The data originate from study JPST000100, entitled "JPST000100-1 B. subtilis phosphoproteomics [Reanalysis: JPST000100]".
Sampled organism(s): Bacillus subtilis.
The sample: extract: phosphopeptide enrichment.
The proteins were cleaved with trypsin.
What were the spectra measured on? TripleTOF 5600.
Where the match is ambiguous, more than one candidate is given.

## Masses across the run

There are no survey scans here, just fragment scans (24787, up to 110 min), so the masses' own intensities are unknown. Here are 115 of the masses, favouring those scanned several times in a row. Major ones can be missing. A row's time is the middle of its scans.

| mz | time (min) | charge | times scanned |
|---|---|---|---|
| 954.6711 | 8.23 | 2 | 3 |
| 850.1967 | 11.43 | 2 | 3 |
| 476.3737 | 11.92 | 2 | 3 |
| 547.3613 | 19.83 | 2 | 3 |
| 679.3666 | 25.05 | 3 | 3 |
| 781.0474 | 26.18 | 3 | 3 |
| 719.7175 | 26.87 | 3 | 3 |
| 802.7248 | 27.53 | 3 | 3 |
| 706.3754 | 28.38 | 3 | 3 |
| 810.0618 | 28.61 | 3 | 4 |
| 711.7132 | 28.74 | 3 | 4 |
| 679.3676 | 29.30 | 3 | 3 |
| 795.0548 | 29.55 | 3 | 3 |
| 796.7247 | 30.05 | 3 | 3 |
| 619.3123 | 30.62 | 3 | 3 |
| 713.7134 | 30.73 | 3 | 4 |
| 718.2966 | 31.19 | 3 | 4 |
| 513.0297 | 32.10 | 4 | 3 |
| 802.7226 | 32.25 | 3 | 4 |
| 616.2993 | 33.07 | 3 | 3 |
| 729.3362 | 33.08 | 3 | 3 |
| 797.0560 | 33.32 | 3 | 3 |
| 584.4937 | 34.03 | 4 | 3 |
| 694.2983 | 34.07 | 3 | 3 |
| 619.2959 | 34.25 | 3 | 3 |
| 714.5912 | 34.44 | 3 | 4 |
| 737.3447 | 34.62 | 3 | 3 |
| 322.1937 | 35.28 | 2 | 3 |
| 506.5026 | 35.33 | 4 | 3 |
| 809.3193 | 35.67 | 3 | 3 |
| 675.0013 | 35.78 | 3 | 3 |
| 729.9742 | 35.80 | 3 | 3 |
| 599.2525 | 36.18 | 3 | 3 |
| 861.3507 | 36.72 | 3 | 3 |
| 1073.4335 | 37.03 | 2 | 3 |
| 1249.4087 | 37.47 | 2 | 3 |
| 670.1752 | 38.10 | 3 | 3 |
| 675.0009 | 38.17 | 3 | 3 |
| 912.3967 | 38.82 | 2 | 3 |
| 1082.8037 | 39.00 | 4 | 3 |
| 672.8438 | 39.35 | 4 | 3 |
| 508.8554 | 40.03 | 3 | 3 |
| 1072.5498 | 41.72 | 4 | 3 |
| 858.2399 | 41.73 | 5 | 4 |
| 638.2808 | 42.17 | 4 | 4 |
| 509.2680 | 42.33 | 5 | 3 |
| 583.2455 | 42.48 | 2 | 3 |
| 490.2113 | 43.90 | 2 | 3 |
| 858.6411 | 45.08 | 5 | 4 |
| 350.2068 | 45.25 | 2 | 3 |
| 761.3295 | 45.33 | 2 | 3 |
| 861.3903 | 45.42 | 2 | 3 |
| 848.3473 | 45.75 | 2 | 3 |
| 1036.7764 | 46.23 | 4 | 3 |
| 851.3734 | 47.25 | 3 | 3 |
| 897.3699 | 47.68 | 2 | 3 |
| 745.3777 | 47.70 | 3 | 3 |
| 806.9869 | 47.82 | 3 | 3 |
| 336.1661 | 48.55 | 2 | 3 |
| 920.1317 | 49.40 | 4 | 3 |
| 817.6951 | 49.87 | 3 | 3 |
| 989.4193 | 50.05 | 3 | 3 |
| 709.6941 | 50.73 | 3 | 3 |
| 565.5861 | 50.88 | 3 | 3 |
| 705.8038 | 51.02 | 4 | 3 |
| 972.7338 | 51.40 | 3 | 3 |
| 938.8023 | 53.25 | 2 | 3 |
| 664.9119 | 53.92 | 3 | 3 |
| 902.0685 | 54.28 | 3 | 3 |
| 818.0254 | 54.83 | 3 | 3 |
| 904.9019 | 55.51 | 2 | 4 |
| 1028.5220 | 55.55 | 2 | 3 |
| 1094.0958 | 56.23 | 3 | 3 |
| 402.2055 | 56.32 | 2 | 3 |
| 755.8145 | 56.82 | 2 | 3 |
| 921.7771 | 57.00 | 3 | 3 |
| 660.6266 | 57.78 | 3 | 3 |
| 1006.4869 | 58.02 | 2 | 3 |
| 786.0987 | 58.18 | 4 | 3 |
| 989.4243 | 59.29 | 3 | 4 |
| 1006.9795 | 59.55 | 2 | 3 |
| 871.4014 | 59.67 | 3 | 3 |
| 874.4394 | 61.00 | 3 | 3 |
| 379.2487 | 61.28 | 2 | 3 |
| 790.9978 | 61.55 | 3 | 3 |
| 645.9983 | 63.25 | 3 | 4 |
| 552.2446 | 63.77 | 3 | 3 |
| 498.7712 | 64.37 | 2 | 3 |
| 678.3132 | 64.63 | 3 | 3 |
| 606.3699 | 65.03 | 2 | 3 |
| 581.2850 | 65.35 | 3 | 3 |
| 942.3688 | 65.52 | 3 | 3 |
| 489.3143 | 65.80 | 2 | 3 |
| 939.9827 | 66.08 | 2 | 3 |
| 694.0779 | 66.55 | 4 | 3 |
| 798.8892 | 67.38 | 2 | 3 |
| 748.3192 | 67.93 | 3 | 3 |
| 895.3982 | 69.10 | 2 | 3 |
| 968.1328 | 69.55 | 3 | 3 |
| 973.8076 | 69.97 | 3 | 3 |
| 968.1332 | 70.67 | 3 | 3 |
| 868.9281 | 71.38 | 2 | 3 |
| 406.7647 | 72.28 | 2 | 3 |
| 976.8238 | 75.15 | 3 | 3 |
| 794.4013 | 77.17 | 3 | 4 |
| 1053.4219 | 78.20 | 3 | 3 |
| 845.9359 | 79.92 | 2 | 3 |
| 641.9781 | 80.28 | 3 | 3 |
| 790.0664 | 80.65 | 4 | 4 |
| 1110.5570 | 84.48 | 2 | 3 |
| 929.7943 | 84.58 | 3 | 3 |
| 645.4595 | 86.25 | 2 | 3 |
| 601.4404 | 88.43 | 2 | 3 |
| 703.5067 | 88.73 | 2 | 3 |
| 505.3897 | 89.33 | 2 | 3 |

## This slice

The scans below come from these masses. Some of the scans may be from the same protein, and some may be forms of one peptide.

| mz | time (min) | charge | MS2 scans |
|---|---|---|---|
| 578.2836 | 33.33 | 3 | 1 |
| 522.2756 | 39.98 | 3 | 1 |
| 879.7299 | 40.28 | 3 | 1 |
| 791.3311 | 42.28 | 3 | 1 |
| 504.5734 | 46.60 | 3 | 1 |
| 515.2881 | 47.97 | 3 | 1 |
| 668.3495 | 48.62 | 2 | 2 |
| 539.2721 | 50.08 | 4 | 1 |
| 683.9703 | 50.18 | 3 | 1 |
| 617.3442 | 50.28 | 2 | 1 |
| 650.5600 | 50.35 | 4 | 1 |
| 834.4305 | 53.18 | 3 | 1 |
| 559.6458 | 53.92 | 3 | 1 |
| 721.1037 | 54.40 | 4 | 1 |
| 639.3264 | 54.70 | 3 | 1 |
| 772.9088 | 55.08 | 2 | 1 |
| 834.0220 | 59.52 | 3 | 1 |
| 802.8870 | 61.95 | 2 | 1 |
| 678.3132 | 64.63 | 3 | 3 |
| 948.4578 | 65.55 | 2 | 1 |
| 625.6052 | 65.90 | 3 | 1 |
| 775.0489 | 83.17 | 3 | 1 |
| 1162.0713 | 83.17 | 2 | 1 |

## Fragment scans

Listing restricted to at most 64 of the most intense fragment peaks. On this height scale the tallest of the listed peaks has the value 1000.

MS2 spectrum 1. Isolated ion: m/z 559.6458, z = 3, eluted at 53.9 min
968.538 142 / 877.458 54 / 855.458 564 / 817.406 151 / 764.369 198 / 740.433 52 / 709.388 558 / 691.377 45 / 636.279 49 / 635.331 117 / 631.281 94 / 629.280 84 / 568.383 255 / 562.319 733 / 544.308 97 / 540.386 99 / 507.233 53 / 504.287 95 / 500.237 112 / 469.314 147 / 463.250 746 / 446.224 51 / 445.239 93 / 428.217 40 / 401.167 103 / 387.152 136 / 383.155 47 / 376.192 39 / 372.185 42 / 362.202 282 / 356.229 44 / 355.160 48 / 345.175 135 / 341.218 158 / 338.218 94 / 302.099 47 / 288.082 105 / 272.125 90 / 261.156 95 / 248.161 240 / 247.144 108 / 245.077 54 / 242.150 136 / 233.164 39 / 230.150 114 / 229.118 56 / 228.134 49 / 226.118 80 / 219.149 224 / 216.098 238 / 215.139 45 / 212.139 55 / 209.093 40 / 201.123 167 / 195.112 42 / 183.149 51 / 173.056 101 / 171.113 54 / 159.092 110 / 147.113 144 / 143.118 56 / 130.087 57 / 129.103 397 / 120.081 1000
Peak identities:
| m/z | ion |
|---|---|
| 147.113 | y1 |
| 248.161 | y2 |
| 362.202 | y3 |
| 463.250 | y4 |
| 562.319 | y5 |
| 709.388 | y6 |
| 356.229 | b3 |
| 469.314 | b4 |
| 568.383 | b5 |
| 740.433 | b7 |
| 855.458 | b8 |
| 968.538 | b9 |
| 129.103 | y1-H2O |
| 130.087 | y1-NH3 |
| 230.150 | y2-H2O |
| 345.175 | y3-NH3 |
| 445.239 | y4-H2O |
| 446.224 | y4-NH3 |
| 544.308 | y5-H2O |
| 691.377 | y6-H2O |
| 338.218 | b3-H2O |
| 540.386 | a5 |
| 173.056 | int(GD) |
| 201.123 | int(VT) |
| 216.098 | int(TN) |
| 219.149 | int(FV-CO) |
| 228.134 | int(VQ) |
| 229.118 | int(DL) |
| 242.150 | int(QL) |
| 247.144 | int(FV) |
| 272.125 | int(VGD) |
| 288.082 | int(GDD) |
| 341.218 | int(VQL) |
| 387.152 | int(VGDD) |
| 401.167 | int(GDDL) |
| 120.081 | imm(F) |
Peptide call: KVQLVGDDLFVTNTK, probability 0.99
Protein: Enolase (eno, P37869)

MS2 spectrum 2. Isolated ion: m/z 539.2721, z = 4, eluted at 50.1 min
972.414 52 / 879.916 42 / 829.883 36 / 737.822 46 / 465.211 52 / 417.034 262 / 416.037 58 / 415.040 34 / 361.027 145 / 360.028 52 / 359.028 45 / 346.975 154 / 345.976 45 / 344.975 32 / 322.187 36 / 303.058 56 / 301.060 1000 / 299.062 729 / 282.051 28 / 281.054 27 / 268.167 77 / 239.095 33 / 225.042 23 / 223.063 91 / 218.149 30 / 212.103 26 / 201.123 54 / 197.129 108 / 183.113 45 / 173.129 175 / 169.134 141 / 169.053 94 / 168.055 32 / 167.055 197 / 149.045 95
Peak identities:
| m/z | ion |
|---|---|
| 218.149 | y2 |
| 465.211 | y4 |
| 972.414 | y9 |
| 737.822 | y13 2+ |
| 829.883 | y15 2+ |
| 201.123 | b2 |
| 183.113 | b2-H2O |
| 173.129 | a2 |
Peptide call: VTVPVAIHLDHGSSFESC(cam)AK, probability 0.90
Protein: Probable fructose-bisphosphate aldolase (fbaA, P13243)

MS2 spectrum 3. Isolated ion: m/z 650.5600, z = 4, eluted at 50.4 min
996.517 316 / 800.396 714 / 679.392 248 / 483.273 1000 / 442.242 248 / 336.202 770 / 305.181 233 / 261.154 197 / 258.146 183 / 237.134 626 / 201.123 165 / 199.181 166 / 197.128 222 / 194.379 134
Peak identities:
| m/z | ion |
|---|---|
| 305.181 | y3 |
| 442.242 | y4 |
| 800.396 | y8 |
| 996.517 | y10 |
| 237.134 | b2 |
| 336.202 | b3 |
| 483.273 | b4 |
| 679.392 | b6 |
| 197.128 | int(PV) |
| 201.123 | int(SL) |
| 258.146 | int(GSL) |
Peptide call: VHVFPVQEDGSLQS(ph)PVSEAAHTGK, probability 0.75; or VHVFPVQEDGS(ph)LQSPVSEAAHTGK, probability 0.15
Localization is not certain.
Protein: 6-phosphogluconolactonase (pgl, O34499)

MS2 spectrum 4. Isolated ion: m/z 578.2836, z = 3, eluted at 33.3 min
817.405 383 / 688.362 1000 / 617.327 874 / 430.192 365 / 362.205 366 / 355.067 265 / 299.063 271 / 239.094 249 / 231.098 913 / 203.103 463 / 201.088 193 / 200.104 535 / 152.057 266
Peak identities:
| m/z | ion |
|---|---|
| 617.327 | y6 |
| 688.362 | y7 |
| 817.405 | y8 |
| 231.098 | b2 |
| 430.192 | b4 |
| 203.103 | a2 |
| 200.104 | int(AQ) |
| 201.088 | int(EA) |
Peptide call: TEAQVQSTAEAGQDVAK, probability 0.90
Protein: Dihydrolipoyllysine-residue acetyltransferase component of pyruvate dehydrogenase complex (pdhC, P21883)

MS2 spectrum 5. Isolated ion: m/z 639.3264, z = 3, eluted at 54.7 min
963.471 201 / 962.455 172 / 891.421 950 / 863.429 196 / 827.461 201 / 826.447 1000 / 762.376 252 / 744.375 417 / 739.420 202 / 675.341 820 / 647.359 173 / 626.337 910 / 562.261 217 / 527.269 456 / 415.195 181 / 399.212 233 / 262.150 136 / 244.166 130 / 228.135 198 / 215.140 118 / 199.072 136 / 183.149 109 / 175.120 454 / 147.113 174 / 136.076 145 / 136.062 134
Peak identities:
| m/z | ion |
|---|---|
| 175.120 | y1 |
| 262.150 | y2 |
| 399.212 | y3 |
| 527.269 | y4 |
| 626.337 | y5 |
| 739.420 | y6 |
| 826.447 | y7 |
| 415.195 | b3 |
| 562.261 | b4 |
| 675.341 | b5 |
| 762.376 | b6 |
| 891.421 | b7 |
| 962.455 | b8 |
| 744.375 | b6-H2O |
| 863.429 | a7 |
| 228.135 | int(VQ) |
Peptide call: REEFLSEAQSLVQHSR, probability 0.99
Protein: Putative monooxygenase YcnE (ycnE, P94425)

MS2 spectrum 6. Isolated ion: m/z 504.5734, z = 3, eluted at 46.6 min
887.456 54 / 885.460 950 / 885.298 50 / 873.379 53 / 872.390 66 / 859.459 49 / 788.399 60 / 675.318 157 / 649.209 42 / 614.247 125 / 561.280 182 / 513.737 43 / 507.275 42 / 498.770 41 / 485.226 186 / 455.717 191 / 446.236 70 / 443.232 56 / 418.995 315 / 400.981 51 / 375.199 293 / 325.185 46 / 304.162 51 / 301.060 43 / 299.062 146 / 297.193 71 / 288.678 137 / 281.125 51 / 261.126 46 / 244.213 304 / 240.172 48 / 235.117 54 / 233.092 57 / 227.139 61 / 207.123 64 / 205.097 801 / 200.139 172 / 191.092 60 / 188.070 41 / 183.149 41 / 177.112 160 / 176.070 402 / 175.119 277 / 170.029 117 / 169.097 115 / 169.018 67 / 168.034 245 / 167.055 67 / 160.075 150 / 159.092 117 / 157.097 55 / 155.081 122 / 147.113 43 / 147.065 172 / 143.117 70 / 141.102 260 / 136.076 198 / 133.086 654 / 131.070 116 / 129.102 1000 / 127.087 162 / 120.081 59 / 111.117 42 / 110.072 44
Peak identities:
| m/z | ion |
|---|---|
| 175.119 | y1 |
| 304.162 | y2 |
| 375.199 | y3 |
| 561.280 | y4 |
| 675.318 | y5 |
| 788.399 | y6 |
| 885.460 | y7 |
| 443.232 | y7 2+ |
| 507.275 | y8 2+ |
| 498.770 | y8-NH3 2+ |
| 233.092 | b2-H3PO4 |
| 297.193 | int(PAK) |
| 325.185 | int(PIN) |
| 136.076 | imm(Y) |
| 159.092 | imm(W) |
Peptide call: S(ph)YPAKPINWAER, probability 0.90; or SY(ph)PAKPINWAER, probability 0.10
Localization is not certain.
Protein: Uncharacterized protein YpoC (ypoC, P39789)

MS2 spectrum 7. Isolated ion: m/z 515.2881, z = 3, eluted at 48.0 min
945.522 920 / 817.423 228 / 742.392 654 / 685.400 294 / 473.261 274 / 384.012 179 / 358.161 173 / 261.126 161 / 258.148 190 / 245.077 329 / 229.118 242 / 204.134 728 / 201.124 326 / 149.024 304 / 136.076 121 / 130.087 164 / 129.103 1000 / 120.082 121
Peak identities:
| m/z | ion |
|---|---|
| 204.134 | y2 |
| 685.400 | y6 |
| 945.522 | y8 |
| 473.261 | y8 2+ |
| 258.148 | b2 |
| 129.103 | y1-H2O |
| 130.087 | y1-NH3 |
| 201.124 | int(DI-CO) |
| 229.118 | int(DI) |
| 245.077 | int(ED) |
| 358.161 | int(EDI) |
| 742.392 | int(PYLRPD) |
| 136.076 | imm(Y) |
Peptide call: KEDILPYLRPDGK, probability 0.90
Protein: S-adenosylmethionine synthase (metK, P54419)

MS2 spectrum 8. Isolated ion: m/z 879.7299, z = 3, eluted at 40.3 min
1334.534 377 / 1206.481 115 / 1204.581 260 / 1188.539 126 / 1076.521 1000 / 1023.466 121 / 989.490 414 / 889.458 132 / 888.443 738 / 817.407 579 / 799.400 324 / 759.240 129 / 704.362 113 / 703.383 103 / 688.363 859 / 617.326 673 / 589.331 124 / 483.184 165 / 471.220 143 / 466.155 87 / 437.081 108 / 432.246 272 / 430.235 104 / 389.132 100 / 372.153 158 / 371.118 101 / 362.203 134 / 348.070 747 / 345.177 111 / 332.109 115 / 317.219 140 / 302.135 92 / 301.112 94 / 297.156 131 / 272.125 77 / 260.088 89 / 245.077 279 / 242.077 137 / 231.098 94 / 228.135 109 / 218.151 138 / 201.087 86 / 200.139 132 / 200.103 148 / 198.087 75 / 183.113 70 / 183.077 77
Against scan 4, the neutral mass is about 904.34 Da heavier. Shared peaks include that scan's y6, y7 and y8. Shifted by that mass: scan 4's b4 to 1334.534 (b13 here).
Peak identities:
| m/z | ion |
|---|---|
| 218.151 | y2 |
| 317.219 | y3 |
| 432.246 | y4 |
| 617.326 | y6 |
| 688.363 | y7 |
| 817.407 | y8 |
| 888.443 | y9 |
| 989.490 | y10 |
| 1076.521 | y11 |
| 1204.581 | y12 |
| 260.088 | b3 |
| 389.132 | b4 |
| 1206.481 | b12 |
| 1334.534 | b13 |
| 200.139 | y2-H2O |
| 799.400 | y8-H2O |
| 242.077 | b3-H2O |
| 371.118 | b4-H2O |
| 759.240 | b8-H2O |
| 183.077 | int(EA-H2O) |
| 200.103 | int(AQ) |
| 201.087 | int(EA) |
| 228.135 | int(QV) |
| 231.098 | int(TE) |
| 245.077 | int(DE) |
| 272.125 | int(AEA) |
| 301.112 | int(GQD) |
| 302.135 | int(TEA) |
| 332.109 | int(SDE) |
| 372.153 | int(AGQD) |
Peptide call: GSDESDDAKTEAQVQSTAEAGQDVAK, probability 0.99
Protein: Dihydrolipoyllysine-residue acetyltransferase component of pyruvate dehydrogenase complex (pdhC, P21883)

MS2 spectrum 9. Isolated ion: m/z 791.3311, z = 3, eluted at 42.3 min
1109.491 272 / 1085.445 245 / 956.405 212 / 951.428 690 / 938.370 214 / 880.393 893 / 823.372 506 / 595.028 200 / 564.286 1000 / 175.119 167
Peak identities:
| m/z | ion |
|---|---|
| 175.119 | y1 |
| 564.286 | y5 |
| 823.372 | y8 |
| 880.393 | y9 |
| 951.428 | y10 |
| 1109.491 | y12 |
| 1085.445 | b11-H2O |
Peptide call: DGTVAHGGC(cam)TFC(cam)SAAGSGDFAGNR, probability 0.90
Protein: Uncharacterized protein YtqA (ytqA, O35008)

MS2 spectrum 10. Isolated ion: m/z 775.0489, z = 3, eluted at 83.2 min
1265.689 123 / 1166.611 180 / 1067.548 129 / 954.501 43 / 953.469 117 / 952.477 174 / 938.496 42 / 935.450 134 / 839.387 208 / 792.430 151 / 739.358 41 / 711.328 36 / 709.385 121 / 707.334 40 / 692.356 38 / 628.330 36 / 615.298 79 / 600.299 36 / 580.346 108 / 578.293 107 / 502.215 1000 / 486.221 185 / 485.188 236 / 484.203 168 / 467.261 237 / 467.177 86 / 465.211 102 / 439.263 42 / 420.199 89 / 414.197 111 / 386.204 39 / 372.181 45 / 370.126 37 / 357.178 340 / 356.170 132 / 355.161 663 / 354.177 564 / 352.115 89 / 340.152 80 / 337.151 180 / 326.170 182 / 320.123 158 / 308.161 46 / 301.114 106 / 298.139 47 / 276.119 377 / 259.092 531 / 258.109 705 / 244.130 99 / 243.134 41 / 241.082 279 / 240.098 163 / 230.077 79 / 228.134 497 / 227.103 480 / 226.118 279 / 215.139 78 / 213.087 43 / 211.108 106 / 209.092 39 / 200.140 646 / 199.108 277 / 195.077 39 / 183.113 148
Peak identities:
| m/z | ion |
|---|---|
| 276.119 | y2 |
| 502.215 | y4 |
| 615.298 | y5 |
| 228.134 | b2 |
| 357.178 | b3 |
| 486.221 | b4 |
| 711.328 | b6 |
| 839.387 | b7 |
| 952.477 | b8 |
| 258.109 | y2-H2O |
| 259.092 | y2-NH3 |
| 484.203 | y4-H2O |
| 485.188 | y4-NH3 |
| 211.108 | b2-NH3 |
| 340.152 | b3-NH3 |
| 935.450 | b8-NH3 |
| 200.140 | a2 |
| 199.108 | int(EP-CO) |
| 209.092 | int(EP-H2O) |
| 215.139 | int(TL) |
| 226.118 | int(PQ) |
| 227.103 | int(EP) |
| 230.077 | int(DN) |
| 243.134 | int(LE) |
| 301.114 | int(ADN) |
| 337.151 | int(EPQ-H2O) |
| 354.177 | int(PQQ) |
| 355.161 | int(EPQ) |
| 414.197 | int(LADN) |
| 467.261 | int(PQQL) |
| 580.346 | int(PQQLL) |
| 709.385 | int(PQQLLE) |
Peptide call: NLEEPQQLLETLADNLPEQE, probability 0.90
Protein: Uncharacterized protein YqaP (yqaP, P45913)

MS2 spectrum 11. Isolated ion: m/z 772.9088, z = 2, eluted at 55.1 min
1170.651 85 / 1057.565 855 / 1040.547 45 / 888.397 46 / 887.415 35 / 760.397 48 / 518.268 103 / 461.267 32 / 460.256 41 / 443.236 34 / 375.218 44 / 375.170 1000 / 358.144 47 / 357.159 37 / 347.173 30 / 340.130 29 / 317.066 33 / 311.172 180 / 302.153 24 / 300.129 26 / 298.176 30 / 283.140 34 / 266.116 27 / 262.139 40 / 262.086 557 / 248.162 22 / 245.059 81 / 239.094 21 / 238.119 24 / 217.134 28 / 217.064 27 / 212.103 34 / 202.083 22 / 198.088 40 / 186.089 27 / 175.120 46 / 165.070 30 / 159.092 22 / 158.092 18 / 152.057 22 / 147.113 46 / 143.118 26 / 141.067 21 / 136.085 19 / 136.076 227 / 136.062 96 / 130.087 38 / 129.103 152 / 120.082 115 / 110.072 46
Peak identities:
| m/z | ion |
|---|---|
| 175.120 | y1 |
| 518.268 | y4 |
| 760.397 | y6 |
| 1057.565 | y9 |
| 1170.651 | y10 |
| 262.086 | b2 |
| 375.170 | b3 |
| 158.092 | y1-NH3 |
| 1040.547 | y9-NH3 |
| 198.088 | b2-CH4SO |
| 245.059 | b2-NH3 |
| 311.172 | b3-CH4SO |
| 357.159 | b3-H2O |
| 358.144 | b3-NH3 |
| 347.173 | a3 |
| 298.176 | int(PTV) |
Peptide call: M(ox)NLIPTVIEQTNR, probability 0.99
Protein: ATP-dependent Clp protease proteolytic subunit (clpP, P80244)

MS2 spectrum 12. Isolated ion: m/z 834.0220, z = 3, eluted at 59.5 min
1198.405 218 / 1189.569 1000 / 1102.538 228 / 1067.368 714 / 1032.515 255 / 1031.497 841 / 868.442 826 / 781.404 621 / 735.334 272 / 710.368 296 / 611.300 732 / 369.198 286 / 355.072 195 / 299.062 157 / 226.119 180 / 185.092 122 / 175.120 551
Peak identities:
| m/z | ion |
|---|---|
| 175.120 | y1 |
| 369.198 | y3 |
| 611.300 | y5 |
| 710.368 | y6 |
| 781.404 | y7 |
| 868.442 | y8 |
| 1031.497 | y9 |
| 1102.538 | y10 |
| 1189.569 | y11 |
| 1067.368 | b9 |
| 1198.405 | b10 |
| 185.092 | a2 |
Peptide call: DPEGNEYM(ox)DMLSAYSAVNQGHR, probability 0.60; or DPEGNEYMDM(ox)LSAYSAVNQGHR, probability 0.40
Localization is not certain.
Protein: Ornithine aminotransferase (rocD, P38021)

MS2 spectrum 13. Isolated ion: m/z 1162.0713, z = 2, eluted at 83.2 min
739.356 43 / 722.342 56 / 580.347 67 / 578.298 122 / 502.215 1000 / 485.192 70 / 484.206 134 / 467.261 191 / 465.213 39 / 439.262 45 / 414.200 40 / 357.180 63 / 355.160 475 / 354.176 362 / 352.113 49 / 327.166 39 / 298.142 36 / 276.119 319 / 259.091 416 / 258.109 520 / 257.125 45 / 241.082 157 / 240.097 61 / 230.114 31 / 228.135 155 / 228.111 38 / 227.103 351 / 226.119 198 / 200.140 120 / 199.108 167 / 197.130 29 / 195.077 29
The same neutral mass as scan 10, in a different charge state and at about the same time. Recurring here: that scan's b2, b3, y2 and y4.
Peak identities:
| m/z | ion |
|---|---|
| 276.119 | y2 |
| 502.215 | y4 |
| 228.135 | b2 |
| 357.180 | b3 |
| 258.109 | y2-H2O |
| 259.091 | y2-NH3 |
| 484.206 | y4-H2O |
| 485.192 | y4-NH3 |
| 200.140 | a2 |
| 199.108 | int(EP-CO) |
| 226.119 | int(PQ) |
| 227.103 | int(EP) |
| 257.125 | int(QQ) |
| 354.176 | int(PQQ) |
| 355.160 | int(EPQ) |
| 414.200 | int(LADN) |
| 467.261 | int(PQQL) |
| 580.347 | int(PQQLL) |
Peptide call: NLEEPQQLLETLADNLPEQE, probability 0.60
Protein: Uncharacterized protein YqaP (yqaP, P45913), if the peptide is right

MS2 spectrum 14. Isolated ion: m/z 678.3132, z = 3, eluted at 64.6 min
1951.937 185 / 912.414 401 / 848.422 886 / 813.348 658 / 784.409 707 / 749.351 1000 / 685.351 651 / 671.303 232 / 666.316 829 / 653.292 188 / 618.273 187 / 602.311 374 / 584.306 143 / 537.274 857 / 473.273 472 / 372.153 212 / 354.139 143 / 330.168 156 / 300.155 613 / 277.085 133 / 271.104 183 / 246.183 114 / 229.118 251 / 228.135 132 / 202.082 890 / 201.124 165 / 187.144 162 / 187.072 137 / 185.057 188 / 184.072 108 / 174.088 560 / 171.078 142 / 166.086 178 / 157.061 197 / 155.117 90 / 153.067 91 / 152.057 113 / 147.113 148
Peak identities:
| m/z | ion |
|---|---|
| 147.113 | y1 |
| 246.183 | y2 |
| 537.274 | y5 |
| 666.316 | y6 |
| 813.348 | y7 |
| 912.414 | y8 |
| 202.082 | b2 |
| 618.273 | b6 |
| 473.273 | y5-CH4SO |
| 602.311 | y6-CH4SO |
| 749.351 | y7-CH4SO |
| 848.422 | y8-CH4SO |
| 184.072 | b2-H2O |
| 185.057 | b2-NH3 |
| 271.104 | b3-H2O |
| 372.153 | b4-H2O |
| 671.303 | b7-H2O |
| 174.088 | a2 |
| 187.072 | int(DA) |
| 201.124 | int(LS) |
| 229.118 | int(ID) |
| 277.085 | int(M(ox)E) |
| 300.155 | int(IDA) |
| 330.168 | int(TID) |
Peptide call: NSSTIDALSTMVM(ox)EGSM(ox)VK, probability 0.90
Protein: Glyceraldehyde-3-phosphate dehydrogenase 1 (gapA, P09124)

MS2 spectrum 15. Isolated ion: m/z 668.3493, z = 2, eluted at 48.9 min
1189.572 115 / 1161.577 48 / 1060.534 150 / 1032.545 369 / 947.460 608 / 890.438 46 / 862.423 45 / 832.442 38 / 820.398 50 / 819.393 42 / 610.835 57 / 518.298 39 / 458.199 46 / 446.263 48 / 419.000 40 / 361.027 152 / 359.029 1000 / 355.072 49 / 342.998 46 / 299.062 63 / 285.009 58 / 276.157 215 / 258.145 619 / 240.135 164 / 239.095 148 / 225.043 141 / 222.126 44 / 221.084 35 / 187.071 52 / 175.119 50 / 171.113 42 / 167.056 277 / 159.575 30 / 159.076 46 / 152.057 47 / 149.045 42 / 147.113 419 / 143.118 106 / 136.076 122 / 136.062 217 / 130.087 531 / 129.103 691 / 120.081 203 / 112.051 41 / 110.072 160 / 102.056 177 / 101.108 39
Peak identities:
| m/z | ion |
|---|---|
| 147.113 | y1 |
| 276.157 | y2 |
| 446.263 | y4 |
| 610.835 | y11 2+ |
| 187.071 | b2 |
| 458.199 | b4 |
| 819.393 | b7 |
| 890.438 | b8 |
| 947.460 | b9 |
| 1060.534 | b10 |
| 1189.572 | b11 |
| 129.103 | y1-H2O |
| 130.087 | y1-NH3 |
| 258.145 | y2-H2O |
| 159.076 | a2 |
| 1032.545 | a10 |
| 143.118 | int(GI-CO) |
| 171.113 | int(GI) |
| 101.108 | imm(K) |
| 102.056 | imm(E) |
| 120.081 | imm(F) |
Peptide call: DADRLTFAGIEK, probability 0.99
Protein: Dihydrolipoyllysine-residue succinyltransferase component of 2-oxoglutarate dehydrogenase complex (odhB, P16263)

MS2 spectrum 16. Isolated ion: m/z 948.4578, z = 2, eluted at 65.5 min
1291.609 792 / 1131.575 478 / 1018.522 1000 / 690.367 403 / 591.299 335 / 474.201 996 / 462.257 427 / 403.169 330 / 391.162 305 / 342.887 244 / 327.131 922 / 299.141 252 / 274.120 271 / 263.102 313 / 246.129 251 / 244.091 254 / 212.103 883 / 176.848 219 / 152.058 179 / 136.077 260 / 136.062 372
Peak identities:
| m/z | ion |
|---|---|
| 462.257 | y4 |
| 591.299 | y5 |
| 690.367 | y6 |
| 1018.522 | y9 |
| 1131.575 | y10 |
| 1291.609 | y11 |
| 263.102 | b2 |
| 391.162 | b3 |
| 474.201 | b4-H2O |
| 244.091 | int(DQ) |
| 246.129 | int(IC(cam)-CO) |
| 274.120 | int(IC(cam)) |
Peptide call: FDQTIC(cam)LEQAVESVEK, probability 0.99
Protein: Ferredoxin--NADP reductase 2 (yumC, O05268)

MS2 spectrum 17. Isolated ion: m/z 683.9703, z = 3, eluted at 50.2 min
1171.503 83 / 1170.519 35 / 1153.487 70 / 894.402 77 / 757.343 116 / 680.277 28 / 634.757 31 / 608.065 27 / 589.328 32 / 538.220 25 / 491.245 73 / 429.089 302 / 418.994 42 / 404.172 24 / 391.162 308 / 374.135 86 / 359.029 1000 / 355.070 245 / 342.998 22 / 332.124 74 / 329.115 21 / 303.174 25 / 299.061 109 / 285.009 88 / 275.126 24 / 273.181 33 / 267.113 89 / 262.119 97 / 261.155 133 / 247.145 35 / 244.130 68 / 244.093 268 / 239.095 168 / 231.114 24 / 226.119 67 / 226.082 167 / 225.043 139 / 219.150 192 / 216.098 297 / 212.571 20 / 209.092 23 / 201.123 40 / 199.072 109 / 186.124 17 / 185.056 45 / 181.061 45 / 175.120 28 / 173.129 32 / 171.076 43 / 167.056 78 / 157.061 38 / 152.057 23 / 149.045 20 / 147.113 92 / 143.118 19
Peak identities:
| m/z | ion |
|---|---|
| 147.113 | y1 |
| 261.155 | y2 |
| 491.245 | y4 |
| 757.343 | y6 |
| 894.402 | y7 |
| 1170.519 | y9 |
| 244.093 | b2 |
| 391.162 | b3 |
| 244.130 | y2-NH3 |
| 1153.487 | y9-NH3 |
| 226.082 | b2-H2O |
| 374.135 | b3-NH3 |
| 216.098 | a2 |
Peptide call: NEFVFNEFEHHETENK, probability 0.99
Protein: Uncharacterized protein YddK (yddK, P96648)

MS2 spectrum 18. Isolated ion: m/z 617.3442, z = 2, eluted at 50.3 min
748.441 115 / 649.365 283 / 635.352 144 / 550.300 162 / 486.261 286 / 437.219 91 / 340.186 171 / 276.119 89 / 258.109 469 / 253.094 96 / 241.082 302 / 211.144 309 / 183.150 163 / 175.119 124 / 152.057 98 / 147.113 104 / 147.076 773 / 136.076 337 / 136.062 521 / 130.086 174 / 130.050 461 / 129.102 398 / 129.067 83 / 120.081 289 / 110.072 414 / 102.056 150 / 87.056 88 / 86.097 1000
Peak identities:
| m/z | ion |
|---|---|
| 147.076 | y1 |
| 276.119 | y2 |
| 486.261 | y4 |
| 550.300 | b5 |
| 649.365 | b6 |
| 748.441 | b7 |
| 129.067 | y1-H2O |
| 130.050 | y1-NH3 |
| 258.109 | y2-H2O |
| 183.150 | int(PL-CO) |
| 211.144 | int(PL) |
| 253.094 | int(HD) |
| 340.186 | int(PLE) |
| 86.097 | imm(L/I) |
| 102.056 | imm(E) |
| 110.072 | imm(H) |
Peptide call: LLHDAVVPLEQ, probability 0.99
Protein: Aerobic glycerol-3-phosphate dehydrogenase (glpD, P18158)

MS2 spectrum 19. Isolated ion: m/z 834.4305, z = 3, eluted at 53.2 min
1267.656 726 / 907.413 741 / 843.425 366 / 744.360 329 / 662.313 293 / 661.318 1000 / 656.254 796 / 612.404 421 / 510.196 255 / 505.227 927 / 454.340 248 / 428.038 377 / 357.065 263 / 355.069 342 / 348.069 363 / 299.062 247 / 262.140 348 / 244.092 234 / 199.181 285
Peak identities:
| m/z | ion |
|---|---|
| 262.140 | y2 |
| 505.227 | y4 |
| 661.318 | y6 |
| 907.413 | y8 |
| 454.340 | b4 |
| 612.404 | b6 |
| 1267.656 | b12 |
| 843.425 | y8-CH4SO |
| 244.092 | int(NE) |
| 656.254 | int(PANEED) |
Peptide call: KVIISAPANEEDITIVM(ox)GVNEDK, probability 0.90
Protein: Glyceraldehyde-3-phosphate dehydrogenase 1 (gapA, P09124)

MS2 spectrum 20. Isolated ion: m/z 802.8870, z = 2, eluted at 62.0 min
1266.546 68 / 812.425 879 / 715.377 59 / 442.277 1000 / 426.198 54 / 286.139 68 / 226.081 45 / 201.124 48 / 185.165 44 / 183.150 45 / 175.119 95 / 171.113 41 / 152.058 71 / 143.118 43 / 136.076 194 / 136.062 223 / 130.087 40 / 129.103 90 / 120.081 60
Peak identities:
| m/z | ion |
|---|---|
| 175.119 | y1 |
| 442.277 | y4 |
| 715.377 | y7 |
| 812.425 | y8 |
| 171.113 | b2 |
| 286.139 | b3 |
| 143.118 | a2 |
Peptide call: GIDLS(ph)QVPTGDPLGR, probability 0.90
Protein: Dihydrolipoyllysine-residue succinyltransferase component of 2-oxoglutarate dehydrogenase complex (odhB, P16263)

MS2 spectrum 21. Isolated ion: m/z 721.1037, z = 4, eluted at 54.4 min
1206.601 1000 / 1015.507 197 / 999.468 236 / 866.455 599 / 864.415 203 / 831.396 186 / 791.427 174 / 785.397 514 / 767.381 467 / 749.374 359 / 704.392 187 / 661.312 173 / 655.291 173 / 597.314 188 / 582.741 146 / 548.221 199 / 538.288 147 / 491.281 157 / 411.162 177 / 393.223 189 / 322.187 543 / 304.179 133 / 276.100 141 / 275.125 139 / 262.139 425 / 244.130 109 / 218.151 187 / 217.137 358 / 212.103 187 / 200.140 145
Peak identities:
| m/z | ion |
|---|---|
| 218.151 | y2 |
| 491.281 | y5 |
| 704.392 | y7 |
| 1206.601 | y11 |
| 999.468 | y18 2+ |
| 322.187 | b3 |
| 393.223 | b4 |
| 597.314 | b6 |
| 785.397 | b8 |
| 1015.507 | b10 |
| 200.140 | y2-H2O |
| 304.179 | b3-H2O |
| 767.381 | b8-H2O |
| 866.455 | b9-H2O |
| 275.125 | int(HH) |
| 411.162 | int(DASH) |
Peptide call: AIHAGFTSVMIDASHHPFEENVATTAK, probability 0.90
Protein: Probable fructose-bisphosphate aldolase (fbaA, P13243)

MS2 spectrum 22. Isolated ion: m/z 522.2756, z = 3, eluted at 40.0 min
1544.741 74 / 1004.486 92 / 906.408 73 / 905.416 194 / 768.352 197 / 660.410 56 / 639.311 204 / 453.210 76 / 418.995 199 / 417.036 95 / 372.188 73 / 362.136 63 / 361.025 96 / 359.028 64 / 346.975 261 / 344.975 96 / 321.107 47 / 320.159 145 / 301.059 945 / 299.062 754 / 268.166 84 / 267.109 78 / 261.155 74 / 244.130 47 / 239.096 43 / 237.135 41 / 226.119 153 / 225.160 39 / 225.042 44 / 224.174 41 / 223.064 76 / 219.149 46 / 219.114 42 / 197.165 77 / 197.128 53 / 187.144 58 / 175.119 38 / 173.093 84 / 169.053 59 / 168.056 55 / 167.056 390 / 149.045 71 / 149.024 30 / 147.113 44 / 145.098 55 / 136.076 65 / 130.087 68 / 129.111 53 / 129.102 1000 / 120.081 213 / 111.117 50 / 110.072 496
Peak identities:
| m/z | ion |
|---|---|
| 147.113 | y1 |
| 261.155 | y2 |
| 639.311 | y5 |
| 320.159 | y5 2+ |
| 768.352 | y6 |
| 905.416 | y7 |
| 453.210 | y7 2+ |
| 1004.486 | y8 |
| 660.410 | b6 |
| 129.102 | y1-H2O |
| 130.087 | y1-NH3 |
| 244.130 | y2-NH3 |
| 372.188 | y3-NH3 |
| 224.174 | b2-H2O |
| 225.160 | b2-NH3 |
| 110.072 | imm(H) |
| 120.081 | imm(F) |
| 136.076 | imm(Y) |
Peptide call: KLTAFVHEYSQNK, probability 0.99
Protein: Uroporphyrinogen decarboxylase (hemE, P32395)

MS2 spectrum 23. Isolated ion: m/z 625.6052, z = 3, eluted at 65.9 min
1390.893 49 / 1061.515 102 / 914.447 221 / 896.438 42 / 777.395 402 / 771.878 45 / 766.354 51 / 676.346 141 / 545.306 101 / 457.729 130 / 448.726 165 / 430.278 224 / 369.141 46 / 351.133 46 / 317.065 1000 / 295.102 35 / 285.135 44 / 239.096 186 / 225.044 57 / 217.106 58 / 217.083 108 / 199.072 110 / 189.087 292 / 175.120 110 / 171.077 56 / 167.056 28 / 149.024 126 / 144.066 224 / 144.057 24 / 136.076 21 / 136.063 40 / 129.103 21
Peak identities:
| m/z | ion |
|---|---|
| 175.120 | y1 |
| 430.278 | y4 |
| 545.306 | y5 |
| 676.346 | y6 |
| 777.395 | y7 |
| 914.447 | y8 |
| 457.729 | y8 2+ |
| 1061.515 | y9 |
| 217.083 | b2 |
| 896.438 | y8-H2O |
| 448.726 | y8-H2O 2+ |
| 199.072 | b2-H2O |
| 189.087 | a2 |
| 285.135 | int(FH) |
Peptide call: DTSS(ph)ETLFHTMDAAIR, probability 0.40; or DTS(ph)SETLFHTMDAAIR, probability 0.30; or DTSSET(ph)LFHTMDAAIR, probability 0.20
Localization is not certain.
Protein: Transcriptional regulatory protein YdfI (ydfI, P96686)

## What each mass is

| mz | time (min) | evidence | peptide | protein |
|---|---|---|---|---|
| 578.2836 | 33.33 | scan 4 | TEAQVQSTAEAGQDVAK | pdhC |
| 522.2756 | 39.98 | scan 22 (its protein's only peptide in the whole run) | KLTAFVHEYSQNK | hemE (rests on one peptide) |
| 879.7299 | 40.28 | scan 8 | GSDESDDAKTEAQVQSTAEAGQDVAK | pdhC |
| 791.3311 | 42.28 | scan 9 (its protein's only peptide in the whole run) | DGTVAHGGC(cam)TFC(cam)SAAGSGDFAGNR | ytqA (rests on one peptide) |
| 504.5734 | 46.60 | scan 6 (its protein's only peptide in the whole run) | S(ph)YPAKPINWAER (site uncertain) | ypoC (rests on one peptide) |
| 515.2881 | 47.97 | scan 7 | KEDILPYLRPDGK | metK |
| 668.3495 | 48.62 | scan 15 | DADRLTFAGIEK | odhB |
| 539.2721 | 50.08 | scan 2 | VTVPVAIHLDHGSSFESC(cam)AK | fbaA |
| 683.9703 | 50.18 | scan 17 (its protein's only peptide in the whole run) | NEFVFNEFEHHETENK | yddK (rests on one peptide) |
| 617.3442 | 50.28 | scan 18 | LLHDAVVPLEQ | glpD |
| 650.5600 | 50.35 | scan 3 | VHVFPVQEDGSLQS(ph)PVSEAAHTGK (site uncertain) | pgl |
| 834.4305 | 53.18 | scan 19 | KVIISAPANEEDITIVM(ox)GVNEDK | gapA |
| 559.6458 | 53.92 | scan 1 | KVQLVGDDLFVTNTK | eno |
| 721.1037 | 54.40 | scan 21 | AIHAGFTSVMIDASHHPFEENVATTAK | fbaA |
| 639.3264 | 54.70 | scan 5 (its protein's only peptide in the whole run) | REEFLSEAQSLVQHSR | ycnE (rests on one peptide) |
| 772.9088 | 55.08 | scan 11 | M(ox)NLIPTVIEQTNR | clpP |
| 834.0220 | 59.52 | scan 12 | DPEGNEYM(ox)DMLSAYSAVNQGHR (site uncertain) | rocD |
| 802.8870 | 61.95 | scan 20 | GIDLS(ph)QVPTGDPLGR | odhB |
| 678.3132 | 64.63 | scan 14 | NSSTIDALSTMVM(ox)EGSM(ox)VK | gapA |
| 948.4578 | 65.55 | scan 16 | FDQTIC(cam)LEQAVESVEK | yumC |
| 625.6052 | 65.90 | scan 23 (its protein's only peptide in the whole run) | DTSS(ph)ETLFHTMDAAIR (site uncertain) | ydfI (rests on one peptide) |
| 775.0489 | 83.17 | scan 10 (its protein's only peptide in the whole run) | NLEEPQQLLETLADNLPEQE | yqaP (rests on one peptide) |
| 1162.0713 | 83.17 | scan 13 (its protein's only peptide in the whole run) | NLEEPQQLLETLADNLPEQE (uncertain) | yqaP, if the peptide is right (rests on one peptide) |

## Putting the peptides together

- Scans 2 and 21: 2 peptides of Probable fructose-bisphosphate aldolase (fbaA, P13243). These scans cover residues 76-122 of its 285 residues.
- Scans 4 and 8: 2 peptides of Dihydrolipoyllysine-residue acetyltransferase component of pyruvate dehydrogenase complex (pdhC, P21883). These scans cover residues 88-113 of its 442 residues.
- Scans 14 and 19: 2 peptides of Glyceraldehyde-3-phosphate dehydrogenase 1 (gapA, P09124). These scans cover residues 116-138 and 290-308 of its 335 residues.
- Scans 15 and 20: 2 peptides of Dihydrolipoyllysine-residue succinyltransferase component of 2-oxoglutarate dehydrogenase complex (odhB, P16263). These scans cover residues 136-150 and 297-308 of its 417 residues.